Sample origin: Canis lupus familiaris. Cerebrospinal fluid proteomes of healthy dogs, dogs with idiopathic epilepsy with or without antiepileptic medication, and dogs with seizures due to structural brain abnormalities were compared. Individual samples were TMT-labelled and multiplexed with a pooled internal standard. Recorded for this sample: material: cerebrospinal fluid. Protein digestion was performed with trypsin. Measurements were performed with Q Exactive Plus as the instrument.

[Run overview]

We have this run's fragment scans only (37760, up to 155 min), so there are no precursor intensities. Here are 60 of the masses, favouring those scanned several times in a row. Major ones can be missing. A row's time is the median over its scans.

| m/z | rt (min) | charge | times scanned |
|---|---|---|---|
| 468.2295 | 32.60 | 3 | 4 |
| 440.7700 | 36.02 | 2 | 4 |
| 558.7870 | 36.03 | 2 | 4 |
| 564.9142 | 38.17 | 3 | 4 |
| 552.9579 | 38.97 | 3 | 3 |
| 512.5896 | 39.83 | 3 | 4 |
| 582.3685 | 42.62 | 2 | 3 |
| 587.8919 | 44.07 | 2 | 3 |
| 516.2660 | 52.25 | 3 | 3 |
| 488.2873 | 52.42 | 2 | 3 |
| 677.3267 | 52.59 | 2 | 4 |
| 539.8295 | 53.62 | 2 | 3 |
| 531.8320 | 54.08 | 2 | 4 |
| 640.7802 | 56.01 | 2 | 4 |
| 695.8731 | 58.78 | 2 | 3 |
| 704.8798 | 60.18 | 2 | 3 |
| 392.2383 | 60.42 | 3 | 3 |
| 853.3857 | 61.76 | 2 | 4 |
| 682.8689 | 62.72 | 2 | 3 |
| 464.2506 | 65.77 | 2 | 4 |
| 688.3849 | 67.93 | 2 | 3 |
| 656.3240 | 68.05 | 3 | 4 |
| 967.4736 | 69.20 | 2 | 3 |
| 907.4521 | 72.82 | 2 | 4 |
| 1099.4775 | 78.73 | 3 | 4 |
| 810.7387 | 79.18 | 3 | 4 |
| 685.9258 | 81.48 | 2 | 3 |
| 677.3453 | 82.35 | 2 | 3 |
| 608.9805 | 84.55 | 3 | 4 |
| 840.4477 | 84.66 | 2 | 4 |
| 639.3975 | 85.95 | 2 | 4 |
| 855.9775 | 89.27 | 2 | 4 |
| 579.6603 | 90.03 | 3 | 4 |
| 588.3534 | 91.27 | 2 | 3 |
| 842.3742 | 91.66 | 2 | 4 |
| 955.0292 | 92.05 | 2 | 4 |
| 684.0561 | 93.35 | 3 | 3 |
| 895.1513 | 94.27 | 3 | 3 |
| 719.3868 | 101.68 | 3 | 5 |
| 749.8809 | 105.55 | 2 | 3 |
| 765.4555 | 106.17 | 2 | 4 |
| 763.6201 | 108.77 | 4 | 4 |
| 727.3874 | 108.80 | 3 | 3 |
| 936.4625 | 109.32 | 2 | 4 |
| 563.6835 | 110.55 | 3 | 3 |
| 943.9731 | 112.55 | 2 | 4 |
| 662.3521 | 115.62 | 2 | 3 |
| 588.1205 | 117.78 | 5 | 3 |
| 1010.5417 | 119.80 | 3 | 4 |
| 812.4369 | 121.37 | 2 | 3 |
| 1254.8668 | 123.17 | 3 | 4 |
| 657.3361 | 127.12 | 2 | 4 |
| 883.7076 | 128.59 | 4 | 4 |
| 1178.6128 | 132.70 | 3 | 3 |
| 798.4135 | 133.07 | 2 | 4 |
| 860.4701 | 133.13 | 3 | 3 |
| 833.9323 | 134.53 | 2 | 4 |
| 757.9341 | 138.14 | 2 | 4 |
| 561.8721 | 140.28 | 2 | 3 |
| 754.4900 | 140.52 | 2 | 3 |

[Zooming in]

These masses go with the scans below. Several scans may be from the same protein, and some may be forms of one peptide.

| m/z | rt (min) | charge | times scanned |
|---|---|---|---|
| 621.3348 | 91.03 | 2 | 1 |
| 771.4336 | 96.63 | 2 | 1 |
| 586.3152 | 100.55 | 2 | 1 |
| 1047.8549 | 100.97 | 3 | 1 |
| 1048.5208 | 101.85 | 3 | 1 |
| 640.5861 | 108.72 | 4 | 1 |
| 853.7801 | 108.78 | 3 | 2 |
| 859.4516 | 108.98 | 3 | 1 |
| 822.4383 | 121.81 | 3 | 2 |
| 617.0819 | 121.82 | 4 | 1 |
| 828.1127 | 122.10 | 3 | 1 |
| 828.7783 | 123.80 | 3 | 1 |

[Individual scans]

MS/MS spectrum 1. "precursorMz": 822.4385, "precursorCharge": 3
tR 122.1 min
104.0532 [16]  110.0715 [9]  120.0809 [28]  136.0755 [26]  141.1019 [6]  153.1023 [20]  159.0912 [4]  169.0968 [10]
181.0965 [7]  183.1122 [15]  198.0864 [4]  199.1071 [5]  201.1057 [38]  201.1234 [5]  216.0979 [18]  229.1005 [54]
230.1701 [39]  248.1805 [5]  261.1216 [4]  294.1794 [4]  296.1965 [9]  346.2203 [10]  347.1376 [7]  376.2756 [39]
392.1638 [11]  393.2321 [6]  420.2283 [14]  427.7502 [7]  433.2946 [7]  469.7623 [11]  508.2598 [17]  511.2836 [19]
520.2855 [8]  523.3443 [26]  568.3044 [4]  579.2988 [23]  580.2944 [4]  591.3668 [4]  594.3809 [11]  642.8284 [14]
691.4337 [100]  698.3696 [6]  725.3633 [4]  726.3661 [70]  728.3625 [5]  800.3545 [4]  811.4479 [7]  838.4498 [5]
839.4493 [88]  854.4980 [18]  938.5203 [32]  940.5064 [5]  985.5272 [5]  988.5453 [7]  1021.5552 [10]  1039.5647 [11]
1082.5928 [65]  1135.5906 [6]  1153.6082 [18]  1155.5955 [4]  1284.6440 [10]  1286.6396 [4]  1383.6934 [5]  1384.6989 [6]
Proposed peptides:
* (tmt)-YDAFLVTNMVPMYPAFK(tmt): very strong, 99%
Source protein: Autotaxin (ENPP2, A0A8C0MLE8)
Ion assignments: 376.2756 y1, 523.3443 y2, 594.3809 y3, 691.4337 y4, 346.2203 y4^2+, 854.4980 y5, 427.7502 y5^2+, 1082.5928 y7, 393.2321 b1, 508.2598 b2, 579.2988 b3, 726.3661 b4, 839.4493 b5, 938.5203 b6, 1039.5647 b7, 1153.6082 b8, 1284.6440 b9, 1021.5552 b7-H2O, 1135.5906 b8-H2O, 698.3696 a4, 141.1019 int(PA-CO), 169.0968 int(PA), 183.1122 int(VT-H2O), 198.0864 int(TN-H2O), 201.1057 int(PM-CO), 201.1234 int(VT), 216.0979 int(TN), 229.1005 int(PM), 261.1216 int(YP), 347.1376 int(TNM), 392.1638 int(PMY), 104.0532 imm(M), 120.0809 imm(F), 136.0755 imm(Y), 230.1701 tag ion

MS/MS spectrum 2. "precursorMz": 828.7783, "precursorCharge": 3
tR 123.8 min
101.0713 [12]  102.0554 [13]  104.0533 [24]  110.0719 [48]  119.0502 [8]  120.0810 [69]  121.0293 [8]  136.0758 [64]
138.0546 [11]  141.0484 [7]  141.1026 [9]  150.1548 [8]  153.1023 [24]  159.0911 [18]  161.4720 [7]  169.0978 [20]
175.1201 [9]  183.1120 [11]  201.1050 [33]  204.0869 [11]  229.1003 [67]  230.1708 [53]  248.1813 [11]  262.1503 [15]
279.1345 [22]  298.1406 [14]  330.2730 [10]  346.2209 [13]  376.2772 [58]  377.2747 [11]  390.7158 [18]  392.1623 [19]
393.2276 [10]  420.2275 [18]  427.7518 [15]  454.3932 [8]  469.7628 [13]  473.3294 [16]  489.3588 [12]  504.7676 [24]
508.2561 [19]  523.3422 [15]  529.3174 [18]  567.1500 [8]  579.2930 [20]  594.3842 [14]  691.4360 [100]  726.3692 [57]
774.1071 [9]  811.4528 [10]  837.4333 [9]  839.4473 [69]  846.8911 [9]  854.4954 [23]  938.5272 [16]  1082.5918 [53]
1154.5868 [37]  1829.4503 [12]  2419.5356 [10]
Proposed peptides:
* (tmt)-YDAFLVTNM(ox)VPMYPAFK(tmt) at M+3: weak, 45%
* (tmt)-YDAFLVTN(deam)M(ox)VPMYPAFK(tmt) at M+2: weak, 40%
Source protein: Autotaxin (ENPP2, A0A8C0MLE8)
Ion assignments (first sequence): 376.2772 y1, 523.3422 y2, 594.3842 y3, 691.4360 y4, 346.2209 y4^2+, 854.4954 y5, 427.7518 y5^2+, 1082.5918 y7, 393.2276 b1, 508.2561 b2, 579.2930 b3, 726.3692 b4, 839.4473 b5, 938.5272 b6, 811.4528 a5, 141.1026 int(PA-CO), 169.0978 int(PA), 201.1050 int(PM-CO), 229.1003 int(PM), 392.1623 int(PMY), 104.0533 imm(M), 120.0810 imm(F), 136.0758 imm(Y), 230.1708 tag ion

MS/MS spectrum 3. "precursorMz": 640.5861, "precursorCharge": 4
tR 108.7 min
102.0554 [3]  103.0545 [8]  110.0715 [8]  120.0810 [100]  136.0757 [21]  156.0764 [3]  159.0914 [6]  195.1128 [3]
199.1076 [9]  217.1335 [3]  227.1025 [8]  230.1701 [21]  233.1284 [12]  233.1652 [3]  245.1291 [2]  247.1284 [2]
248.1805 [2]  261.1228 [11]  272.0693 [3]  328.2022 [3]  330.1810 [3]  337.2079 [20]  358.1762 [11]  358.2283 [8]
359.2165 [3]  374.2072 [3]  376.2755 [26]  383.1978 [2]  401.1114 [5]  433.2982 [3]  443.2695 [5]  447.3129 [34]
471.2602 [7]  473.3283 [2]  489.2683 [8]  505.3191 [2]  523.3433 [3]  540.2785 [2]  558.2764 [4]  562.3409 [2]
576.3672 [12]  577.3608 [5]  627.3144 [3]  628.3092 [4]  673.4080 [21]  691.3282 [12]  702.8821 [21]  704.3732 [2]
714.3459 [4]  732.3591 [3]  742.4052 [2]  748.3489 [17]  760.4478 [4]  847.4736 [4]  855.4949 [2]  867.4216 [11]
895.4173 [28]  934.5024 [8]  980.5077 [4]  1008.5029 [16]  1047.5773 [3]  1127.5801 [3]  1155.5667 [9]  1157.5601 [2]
Proposed peptides:
* (tmt)-QMSN(deam)GFLFPPYLSSSPEAK(tmt): very strong, 98%
Source protein: Autotaxin (ENPP2, A0A8C0MLE8)
Ion assignments: 376.2755 y1, 447.3129 y2, 673.4080 y4, 337.2079 y4^2+, 847.4736 y6, 934.5024 y7, 702.8821 y11^2+, 358.2283 b1, 489.2683 b2, 691.3282 b4, 748.3489 b5, 895.4173 b6, 1008.5029 b7, 1155.5667 b8, 328.2022 y4-H2O^2+, 471.2602 b2-H2O, 867.4216 a6, 980.5077 a7, 1127.5801 a8, 195.1128 int(PP), 199.1076 int(PE-CO), 217.1335 int(FP-CO), 227.1025 int(PE), 233.1284 int(PY-CO), 245.1291 int(FP), 261.1228 int(PY), 358.1762 int(PPY), 374.2072 int(PYL), 102.0554 imm(E), 120.0810 imm(F), 136.0757 imm(Y), 230.1701 tag ion

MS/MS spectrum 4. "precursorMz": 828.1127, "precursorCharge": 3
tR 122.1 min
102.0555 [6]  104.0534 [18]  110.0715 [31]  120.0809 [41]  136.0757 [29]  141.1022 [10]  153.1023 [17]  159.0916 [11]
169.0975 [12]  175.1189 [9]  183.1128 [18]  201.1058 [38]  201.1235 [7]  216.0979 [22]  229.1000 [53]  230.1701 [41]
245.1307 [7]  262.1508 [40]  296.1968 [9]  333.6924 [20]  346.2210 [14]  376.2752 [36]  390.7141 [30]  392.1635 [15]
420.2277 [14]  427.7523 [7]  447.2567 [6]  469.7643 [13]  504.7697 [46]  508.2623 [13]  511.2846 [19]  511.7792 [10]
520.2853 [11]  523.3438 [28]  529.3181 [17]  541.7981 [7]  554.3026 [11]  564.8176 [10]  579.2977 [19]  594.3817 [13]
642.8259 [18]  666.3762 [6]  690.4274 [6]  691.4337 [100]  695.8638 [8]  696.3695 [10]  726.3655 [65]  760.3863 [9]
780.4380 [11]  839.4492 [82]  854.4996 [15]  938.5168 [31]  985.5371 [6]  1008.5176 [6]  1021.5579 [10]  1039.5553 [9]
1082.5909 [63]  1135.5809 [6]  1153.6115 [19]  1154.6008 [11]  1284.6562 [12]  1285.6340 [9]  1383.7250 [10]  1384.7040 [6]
Proposed peptides:
* (tmt)-YDAFLVTNM(ox)VPMYPAFK(tmt) at M+1: strong, 85%
Source protein: Autotaxin (ENPP2, A0A8C0MLE8)
Ion assignments: 376.2752 y1, 523.3438 y2, 594.3817 y3, 691.4337 y4, 346.2210 y4^2+, 854.4996 y5, 427.7523 y5^2+, 985.5371 y6, 1082.5909 y7, 541.7981 y7^2+, 508.2623 b2, 579.2977 b3, 726.3655 b4, 839.4492 b5, 938.5168 b6, 1153.6115 b8, 1021.5579 b7-H2O, 141.1022 int(PA-CO), 169.0975 int(PA), 183.1128 int(VT-H2O), 201.1058 int(PM-CO), 201.1235 int(VT), 216.0979 int(TN), 229.1000 int(PM), 392.1635 int(PMY), 104.0534 imm(M), 120.0809 imm(F), 136.0757 imm(Y), 230.1701 tag ion

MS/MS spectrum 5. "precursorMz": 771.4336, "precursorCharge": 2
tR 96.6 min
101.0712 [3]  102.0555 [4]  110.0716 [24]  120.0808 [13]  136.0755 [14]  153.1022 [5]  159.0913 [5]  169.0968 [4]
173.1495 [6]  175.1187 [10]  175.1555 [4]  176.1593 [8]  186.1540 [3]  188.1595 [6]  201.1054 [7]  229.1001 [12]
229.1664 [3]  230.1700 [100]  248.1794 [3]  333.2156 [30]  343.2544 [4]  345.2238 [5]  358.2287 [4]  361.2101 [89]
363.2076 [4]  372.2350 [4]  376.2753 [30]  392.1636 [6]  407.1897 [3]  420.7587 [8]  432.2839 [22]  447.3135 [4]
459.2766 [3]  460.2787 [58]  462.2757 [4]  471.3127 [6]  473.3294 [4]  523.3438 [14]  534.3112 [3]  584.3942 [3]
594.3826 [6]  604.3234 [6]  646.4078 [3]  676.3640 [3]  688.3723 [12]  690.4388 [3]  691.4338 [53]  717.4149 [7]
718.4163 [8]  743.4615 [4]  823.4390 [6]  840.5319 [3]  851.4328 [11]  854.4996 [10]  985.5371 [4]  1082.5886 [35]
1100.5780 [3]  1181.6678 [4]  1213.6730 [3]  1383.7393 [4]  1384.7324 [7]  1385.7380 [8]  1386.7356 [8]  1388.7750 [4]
Compared with scan 1, this peptide measures about 923.44 Da lighter. The peaks in common include scan 1's y1, y2, y3, y4, y5 and y7. Shifted by that mass: that scan's b9 to 361.2101 (b1 here).
Proposed peptides:
* (tmt)-MVPMYPAFK(tmt): very strong, 99%
Source protein: Autotaxin (ENPP2, A0A8C0MLE8)
Ion assignments: 376.2753 y1, 523.3438 y2, 594.3826 y3, 691.4338 y4, 854.4996 y5, 985.5371 y6, 1082.5886 y7, 1181.6678 y8, 361.2101 b1, 460.2787 b2, 688.3723 b4, 851.4328 b5, 333.2156 a1, 432.2839 a2, 823.4390 a5, 169.0968 int(PA), 201.1054 int(PM-CO), 229.1001 int(PM), 392.1636 int(PMY), 120.0808 imm(F), 136.0755 imm(Y), 230.1700 tag ion

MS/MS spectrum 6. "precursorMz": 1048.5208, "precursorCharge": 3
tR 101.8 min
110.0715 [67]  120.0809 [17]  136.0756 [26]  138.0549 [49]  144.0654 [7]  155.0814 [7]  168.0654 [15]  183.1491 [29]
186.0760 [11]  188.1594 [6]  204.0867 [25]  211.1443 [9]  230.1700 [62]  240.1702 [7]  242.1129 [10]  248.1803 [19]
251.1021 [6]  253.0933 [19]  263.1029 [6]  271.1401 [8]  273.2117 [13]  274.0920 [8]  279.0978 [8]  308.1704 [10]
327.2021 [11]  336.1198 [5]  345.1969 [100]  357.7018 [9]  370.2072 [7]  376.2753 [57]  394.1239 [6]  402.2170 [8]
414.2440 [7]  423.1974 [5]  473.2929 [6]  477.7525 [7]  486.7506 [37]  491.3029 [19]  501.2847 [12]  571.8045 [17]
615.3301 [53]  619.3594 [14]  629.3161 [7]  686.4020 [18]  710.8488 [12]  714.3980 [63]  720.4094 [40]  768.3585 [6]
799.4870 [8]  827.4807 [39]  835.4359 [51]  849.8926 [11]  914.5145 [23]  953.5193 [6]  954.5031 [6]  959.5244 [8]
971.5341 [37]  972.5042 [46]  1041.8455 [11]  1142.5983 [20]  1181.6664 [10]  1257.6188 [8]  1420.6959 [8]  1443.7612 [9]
Proposed peptides:
* (tmt)-N(deam)GVNVISGPIFDYDYDGLHDTQDK(tmt) at M+2: strong, 90%
Source protein: Autotaxin (ENPP2, A0A8C0MLE8)
Ion assignments: 376.2753 y1, 491.3029 y2, 619.3594 y3, 720.4094 y4, 835.4359 y5, 486.7506 y6^2+, 1142.5983 y8, 571.8045 y8^2+, 1257.6188 y9, 629.3161 y9^2+, 1420.6959 y10, 710.8488 y10^2+, 768.3585 y11^2+, 849.8926 y12^2+, 345.1969 b1, 402.2170 b2, 501.2847 b3, 615.3301 b4, 714.3980 b5, 827.4807 b6, 914.5145 b7, 971.5341 b8, 1181.6664 b10, 1443.7612 b12, 953.5193 b8-H2O, 954.5031 b8-NH3, 473.2929 a3, 686.4020 a5, 799.4870 a6, 1041.8455 precursor-H2O^3+, 155.0814 int(GP), 183.1491 int(PI-CO), 211.1443 int(PI), 242.1129 int(SGP), 251.1021 int(DY-CO), 253.0933 int(HD), 263.1029 int(FD), 271.1401 int(GVN), 279.0978 int(DY), 308.1704 int(GLH), 327.2021 int(NVI), 336.1198 int(YDG), 370.2072 int(GVNV), 394.1239 int(DYD), 423.1974 int(DGLH), 110.0715 imm(H), 120.0809 imm(F), 136.0756 imm(Y), 230.1700 tag ion

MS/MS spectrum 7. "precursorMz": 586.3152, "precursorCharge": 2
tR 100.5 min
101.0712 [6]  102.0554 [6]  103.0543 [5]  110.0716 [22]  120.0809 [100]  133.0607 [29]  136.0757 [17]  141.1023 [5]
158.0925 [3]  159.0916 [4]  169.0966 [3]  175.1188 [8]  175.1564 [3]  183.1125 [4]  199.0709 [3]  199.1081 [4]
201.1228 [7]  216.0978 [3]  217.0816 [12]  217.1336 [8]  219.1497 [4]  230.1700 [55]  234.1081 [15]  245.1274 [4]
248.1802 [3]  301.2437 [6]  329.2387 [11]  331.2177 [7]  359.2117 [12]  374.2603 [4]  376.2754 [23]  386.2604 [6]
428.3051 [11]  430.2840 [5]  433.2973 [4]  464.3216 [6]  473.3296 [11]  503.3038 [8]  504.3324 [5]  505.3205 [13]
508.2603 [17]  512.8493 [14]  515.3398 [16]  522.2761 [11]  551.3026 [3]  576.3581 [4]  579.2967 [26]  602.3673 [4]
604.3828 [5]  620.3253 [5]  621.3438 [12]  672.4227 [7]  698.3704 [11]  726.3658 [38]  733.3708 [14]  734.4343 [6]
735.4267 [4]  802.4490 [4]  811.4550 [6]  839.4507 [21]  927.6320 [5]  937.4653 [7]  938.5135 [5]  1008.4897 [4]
Compared with scan 1, this peptide measures about 1293.68 Da lighter. The peaks in common include that scan's b2, b3, b4, b5 and b6.
Proposed peptides:
* (tmt)-YDAFLVTN: very strong, 99%
Source protein: Autotaxin (ENPP2, A0A8C0MLE8)
Ion assignments: 133.0607 y1, 234.1081 y2, 508.2603 b2, 579.2967 b3, 726.3658 b4, 839.4507 b5, 938.5135 b6, 216.0978 y2-H2O, 217.0816 y2-NH3, 551.3026 a3, 698.3704 a4, 811.4550 a5, 183.1125 int(VT-H2O), 201.1228 int(VT), 120.0809 imm(F), 136.0757 imm(Y), 230.1700 tag ion

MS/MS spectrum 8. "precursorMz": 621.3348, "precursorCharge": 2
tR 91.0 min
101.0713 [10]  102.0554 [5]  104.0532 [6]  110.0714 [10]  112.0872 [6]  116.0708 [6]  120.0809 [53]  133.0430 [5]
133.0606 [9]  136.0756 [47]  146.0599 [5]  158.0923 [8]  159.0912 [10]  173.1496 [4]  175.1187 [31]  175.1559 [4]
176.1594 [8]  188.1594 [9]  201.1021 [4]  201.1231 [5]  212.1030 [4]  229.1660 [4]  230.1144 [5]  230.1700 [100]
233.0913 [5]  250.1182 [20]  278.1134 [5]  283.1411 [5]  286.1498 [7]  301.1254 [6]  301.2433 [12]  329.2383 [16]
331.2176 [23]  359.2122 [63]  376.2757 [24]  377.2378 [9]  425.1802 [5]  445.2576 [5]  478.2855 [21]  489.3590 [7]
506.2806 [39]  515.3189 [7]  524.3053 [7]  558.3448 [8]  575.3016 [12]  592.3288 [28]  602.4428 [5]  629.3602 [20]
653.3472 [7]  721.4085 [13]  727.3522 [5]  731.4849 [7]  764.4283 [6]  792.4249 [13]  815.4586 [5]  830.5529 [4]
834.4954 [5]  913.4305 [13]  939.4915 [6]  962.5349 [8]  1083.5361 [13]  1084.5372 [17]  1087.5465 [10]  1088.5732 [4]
Proposed peptides:
* (tmt)-VWNYFQR: very strong, 99%
Source protein: Autotaxin (ENPP2, A0A8C0MLE8)
Ion assignments: 175.1187 y1, 727.3522 y5, 913.4305 y6, 329.2383 b1, 515.3189 b2, 629.3602 b3, 792.4249 b4, 939.4915 b5, 158.0923 y1-NH3, 286.1498 y2-NH3, 301.2433 a1, 764.4283 a4, 425.1802 int(NYF), 101.0713 imm(Q), 112.0872 imm(R-NH3), 120.0809 imm(F), 136.0756 imm(Y), 159.0912 imm(W), 230.1700 tag ion

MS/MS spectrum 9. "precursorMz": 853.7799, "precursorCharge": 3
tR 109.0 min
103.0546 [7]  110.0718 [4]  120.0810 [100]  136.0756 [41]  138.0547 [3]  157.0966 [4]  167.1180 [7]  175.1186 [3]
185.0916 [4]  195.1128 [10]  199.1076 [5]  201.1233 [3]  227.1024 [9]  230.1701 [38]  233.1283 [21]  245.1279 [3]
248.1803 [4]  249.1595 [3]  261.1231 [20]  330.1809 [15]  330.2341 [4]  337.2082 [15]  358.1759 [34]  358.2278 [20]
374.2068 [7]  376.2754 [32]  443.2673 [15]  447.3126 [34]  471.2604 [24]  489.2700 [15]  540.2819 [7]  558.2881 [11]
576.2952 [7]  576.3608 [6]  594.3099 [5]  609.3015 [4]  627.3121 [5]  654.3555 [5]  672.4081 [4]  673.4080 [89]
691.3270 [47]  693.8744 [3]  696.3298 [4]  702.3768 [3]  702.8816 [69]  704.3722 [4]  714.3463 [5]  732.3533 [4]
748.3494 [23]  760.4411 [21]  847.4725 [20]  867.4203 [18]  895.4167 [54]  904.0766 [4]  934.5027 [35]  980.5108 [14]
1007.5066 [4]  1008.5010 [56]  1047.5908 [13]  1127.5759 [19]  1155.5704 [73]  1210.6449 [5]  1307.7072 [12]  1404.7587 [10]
Same neutral mass as scan 3, at another charge and at about the same time. Shared peaks include scan 3's b8, y1, y2, y4, y4^2+, y6, y7 and y11^2+.
Proposed peptides:
* (tmt)-QMSN(deam)GFLFPPYLSSSPEAK(tmt): very strong, 99%
Source protein: Autotaxin (ENPP2, A0A8C0MLE8)
Ion assignments: 376.2754 y1, 447.3126 y2, 576.3608 y3, 673.4080 y4, 337.2082 y4^2+, 760.4411 y5, 847.4725 y6, 934.5027 y7, 1047.5908 y8, 1210.6449 y9, 1307.7072 y10, 654.3555 y10^2+, 1404.7587 y11, 702.8816 y11^2+, 358.2278 b1, 489.2700 b2, 576.2952 b3, 691.3270 b4, 748.3494 b5, 895.4167 b6, 1008.5010 b7, 1155.5704 b8, 693.8744 y11-H2O^2+, 471.2604 b2-H2O, 558.2881 b3-H2O, 330.2341 a1, 867.4203 a6, 980.5108 a7, 1127.5759 a8, 157.0966 int(SP-CO), 167.1180 int(PP-CO), 185.0916 int(SP), 195.1128 int(PP), 199.1076 int(PE-CO), 201.1233 int(LS), 227.1024 int(PE), 233.1283 int(PY-CO), 245.1279 int(FP), 261.1231 int(PY), 358.1759 int(PPY), 374.2068 int(PYL), 120.0810 imm(F), 136.0756 imm(Y), 230.1701 tag ion

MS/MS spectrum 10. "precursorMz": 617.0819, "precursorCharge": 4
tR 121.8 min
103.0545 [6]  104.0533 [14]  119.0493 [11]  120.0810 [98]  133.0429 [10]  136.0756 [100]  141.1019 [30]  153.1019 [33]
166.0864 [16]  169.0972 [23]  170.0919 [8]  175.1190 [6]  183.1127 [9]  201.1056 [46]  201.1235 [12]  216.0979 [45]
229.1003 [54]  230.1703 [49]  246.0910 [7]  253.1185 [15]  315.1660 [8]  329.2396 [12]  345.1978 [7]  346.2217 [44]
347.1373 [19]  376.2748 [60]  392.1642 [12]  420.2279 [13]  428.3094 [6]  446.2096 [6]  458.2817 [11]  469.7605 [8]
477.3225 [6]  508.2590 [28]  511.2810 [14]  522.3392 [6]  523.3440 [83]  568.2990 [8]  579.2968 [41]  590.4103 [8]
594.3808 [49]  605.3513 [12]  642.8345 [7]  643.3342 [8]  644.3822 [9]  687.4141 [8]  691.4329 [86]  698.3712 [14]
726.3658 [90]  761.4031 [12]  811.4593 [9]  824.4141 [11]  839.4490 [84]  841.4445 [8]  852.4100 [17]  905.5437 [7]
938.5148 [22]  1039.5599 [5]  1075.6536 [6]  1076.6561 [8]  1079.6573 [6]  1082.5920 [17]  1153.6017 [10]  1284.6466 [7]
Same neutral mass as scan 1, at another charge and at about the same time. The peaks in common include that scan's b8, b9, y1, y2, y3, y4, y4^2+ and y7.
Proposed peptides:
* (tmt)-YDAFLVTNMVPMYPAFK(tmt): very strong, 99%
Source protein: Autotaxin (ENPP2, A0A8C0MLE8)
Ion assignments: 376.2748 y1, 523.3440 y2, 594.3808 y3, 691.4329 y4, 346.2217 y4^2+, 1082.5920 y7, 508.2590 b2, 579.2968 b3, 726.3658 b4, 839.4490 b5, 938.5148 b6, 1039.5599 b7, 1153.6017 b8, 1284.6466 b9, 698.3712 a4, 811.4593 a5, 141.1019 int(PA-CO), 169.0972 int(PA), 183.1127 int(VT-H2O), 201.1056 int(PM-CO), 201.1235 int(VT), 216.0979 int(TN), 229.1003 int(PM), 246.0910 int(NM), 315.1660 int(VTN), 347.1373 int(TNM), 392.1642 int(PMY), 446.2096 int(VTNM), 104.0533 imm(M), 120.0810 imm(F), 136.0756 imm(Y), 230.1703 tag ion

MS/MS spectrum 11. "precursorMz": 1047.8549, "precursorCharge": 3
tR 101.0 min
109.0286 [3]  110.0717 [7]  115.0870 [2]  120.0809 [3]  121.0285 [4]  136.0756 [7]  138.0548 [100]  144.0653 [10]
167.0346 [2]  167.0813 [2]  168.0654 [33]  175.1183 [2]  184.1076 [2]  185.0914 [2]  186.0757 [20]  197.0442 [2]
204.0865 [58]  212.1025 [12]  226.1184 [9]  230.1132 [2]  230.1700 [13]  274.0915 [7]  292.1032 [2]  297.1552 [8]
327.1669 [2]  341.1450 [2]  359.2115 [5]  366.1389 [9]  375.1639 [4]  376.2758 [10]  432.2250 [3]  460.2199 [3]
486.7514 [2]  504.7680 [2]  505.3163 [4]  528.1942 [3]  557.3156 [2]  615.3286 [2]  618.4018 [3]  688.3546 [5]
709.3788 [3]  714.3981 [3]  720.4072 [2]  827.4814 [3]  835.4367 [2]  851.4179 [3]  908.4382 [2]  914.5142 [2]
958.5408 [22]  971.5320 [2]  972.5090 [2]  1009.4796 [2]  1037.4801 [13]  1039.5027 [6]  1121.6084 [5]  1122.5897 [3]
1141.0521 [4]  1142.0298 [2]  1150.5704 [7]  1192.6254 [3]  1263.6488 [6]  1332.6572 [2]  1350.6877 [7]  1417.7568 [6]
Proposed peptides:
* (tmt)-N(deam)GVNVISGPIFDYDYDGLHDTQDK(tmt): moderate, 80%
* (tmt)-NGVN(deam)VISGPIFDYDYDGLHDTQDK(tmt): very weak, 5%
Source protein: Autotaxin (ENPP2, A0A8C0MLE8)
Ion assignments (first sequence): 376.2758 y1, 720.4072 y4, 835.4367 y5, 486.7514 y6^2+, 1037.4801 y15^2+, 615.3286 b4, 714.3981 b5, 827.4814 b6, 914.5142 b7, 971.5320 b8, 110.0717 imm(H), 120.0809 imm(F), 136.0756 imm(Y), 230.1700 tag ion

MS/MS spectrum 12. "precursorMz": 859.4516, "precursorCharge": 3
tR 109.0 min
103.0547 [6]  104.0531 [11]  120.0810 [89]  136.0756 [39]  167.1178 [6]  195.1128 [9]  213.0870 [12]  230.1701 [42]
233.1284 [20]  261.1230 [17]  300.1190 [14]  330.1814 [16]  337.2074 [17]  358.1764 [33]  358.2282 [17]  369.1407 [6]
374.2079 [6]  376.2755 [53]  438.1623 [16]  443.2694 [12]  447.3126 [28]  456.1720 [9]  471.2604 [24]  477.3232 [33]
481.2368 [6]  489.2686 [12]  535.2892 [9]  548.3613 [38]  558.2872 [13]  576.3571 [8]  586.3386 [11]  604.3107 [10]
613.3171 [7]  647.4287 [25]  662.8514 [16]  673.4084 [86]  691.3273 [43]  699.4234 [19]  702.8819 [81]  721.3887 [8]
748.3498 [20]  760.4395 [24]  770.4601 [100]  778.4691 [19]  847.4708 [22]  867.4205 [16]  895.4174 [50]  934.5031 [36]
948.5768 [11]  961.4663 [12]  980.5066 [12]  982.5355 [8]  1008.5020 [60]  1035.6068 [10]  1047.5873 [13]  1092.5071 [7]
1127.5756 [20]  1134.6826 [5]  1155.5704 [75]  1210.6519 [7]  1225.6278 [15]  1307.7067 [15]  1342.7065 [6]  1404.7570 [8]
Proposed peptides:
* (tmt)-QM(ox)SNGFLFPPYLSSSPEAK(tmt) at M+2: moderate, 75%
* (tmt)-QMSNGFLFP(ox)PYLSSSPEAK(tmt) at M+2: very weak, 20%
Source protein: Autotaxin (ENPP2, A0A8C0MLE8)
Ion assignments (first sequence): 376.2755 y1, 447.3126 y2, 576.3571 y3, 673.4084 y4, 337.2074 y4^2+, 760.4395 y5, 847.4708 y6, 934.5031 y7, 1047.5873 y8, 1210.6519 y9, 1307.7067 y10, 1404.7570 y11, 702.8819 y11^2+, 358.2282 b1, 358.1764 int(PPY), 374.2079 int(PYL), 471.2604 int(PPYL), 104.0531 imm(M), 120.0810 imm(F), 136.0756 imm(Y), 230.1701 tag ion

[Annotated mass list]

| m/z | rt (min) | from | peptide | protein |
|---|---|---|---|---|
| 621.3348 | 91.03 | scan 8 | (tmt)-VWNYFQR | ENPP2 |
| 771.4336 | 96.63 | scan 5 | (tmt)-MVPMYPAFK(tmt) | ENPP2 |
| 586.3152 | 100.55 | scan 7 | (tmt)-YDAFLVTN | ENPP2 |
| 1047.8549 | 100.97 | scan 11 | (tmt)-N(deam)GVNVISGPIFDYDYDGLHDTQDK(tmt) (site uncertain) | ENPP2 |
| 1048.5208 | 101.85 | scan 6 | (tmt)-N(deam)GVNVISGPIFDYDYDGLHDTQDK(tmt) at M+2 | ENPP2 |
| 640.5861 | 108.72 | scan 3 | (tmt)-QMSN(deam)GFLFPPYLSSSPEAK(tmt) | ENPP2 |
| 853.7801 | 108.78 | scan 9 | (tmt)-QMSN(deam)GFLFPPYLSSSPEAK(tmt) | ENPP2 |
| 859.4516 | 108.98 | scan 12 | (tmt)-QM(ox)SNGFLFPPYLSSSPEAK(tmt) at M+2 (site uncertain) | ENPP2 |
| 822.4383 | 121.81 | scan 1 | (tmt)-YDAFLVTNMVPMYPAFK(tmt) | ENPP2 |
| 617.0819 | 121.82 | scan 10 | (tmt)-YDAFLVTNMVPMYPAFK(tmt) | ENPP2 |
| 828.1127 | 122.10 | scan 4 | (tmt)-YDAFLVTNM(ox)VPMYPAFK(tmt) at M+1 | ENPP2 |
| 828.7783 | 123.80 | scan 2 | (tmt)-YDAFLVTNM(ox)VPMYPAFK(tmt) at M+3 (uncertain) | ENPP2 |

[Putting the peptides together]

- Scans 1, 2, 3, 4, 5, 6, 7, 8, 9, 10, 11 and 12: 6 peptides of Autotaxin (ENPP2, A0A8C0MLE8). These scans cover residues 795-830, 832-838 and 849-872 of its 983 residues.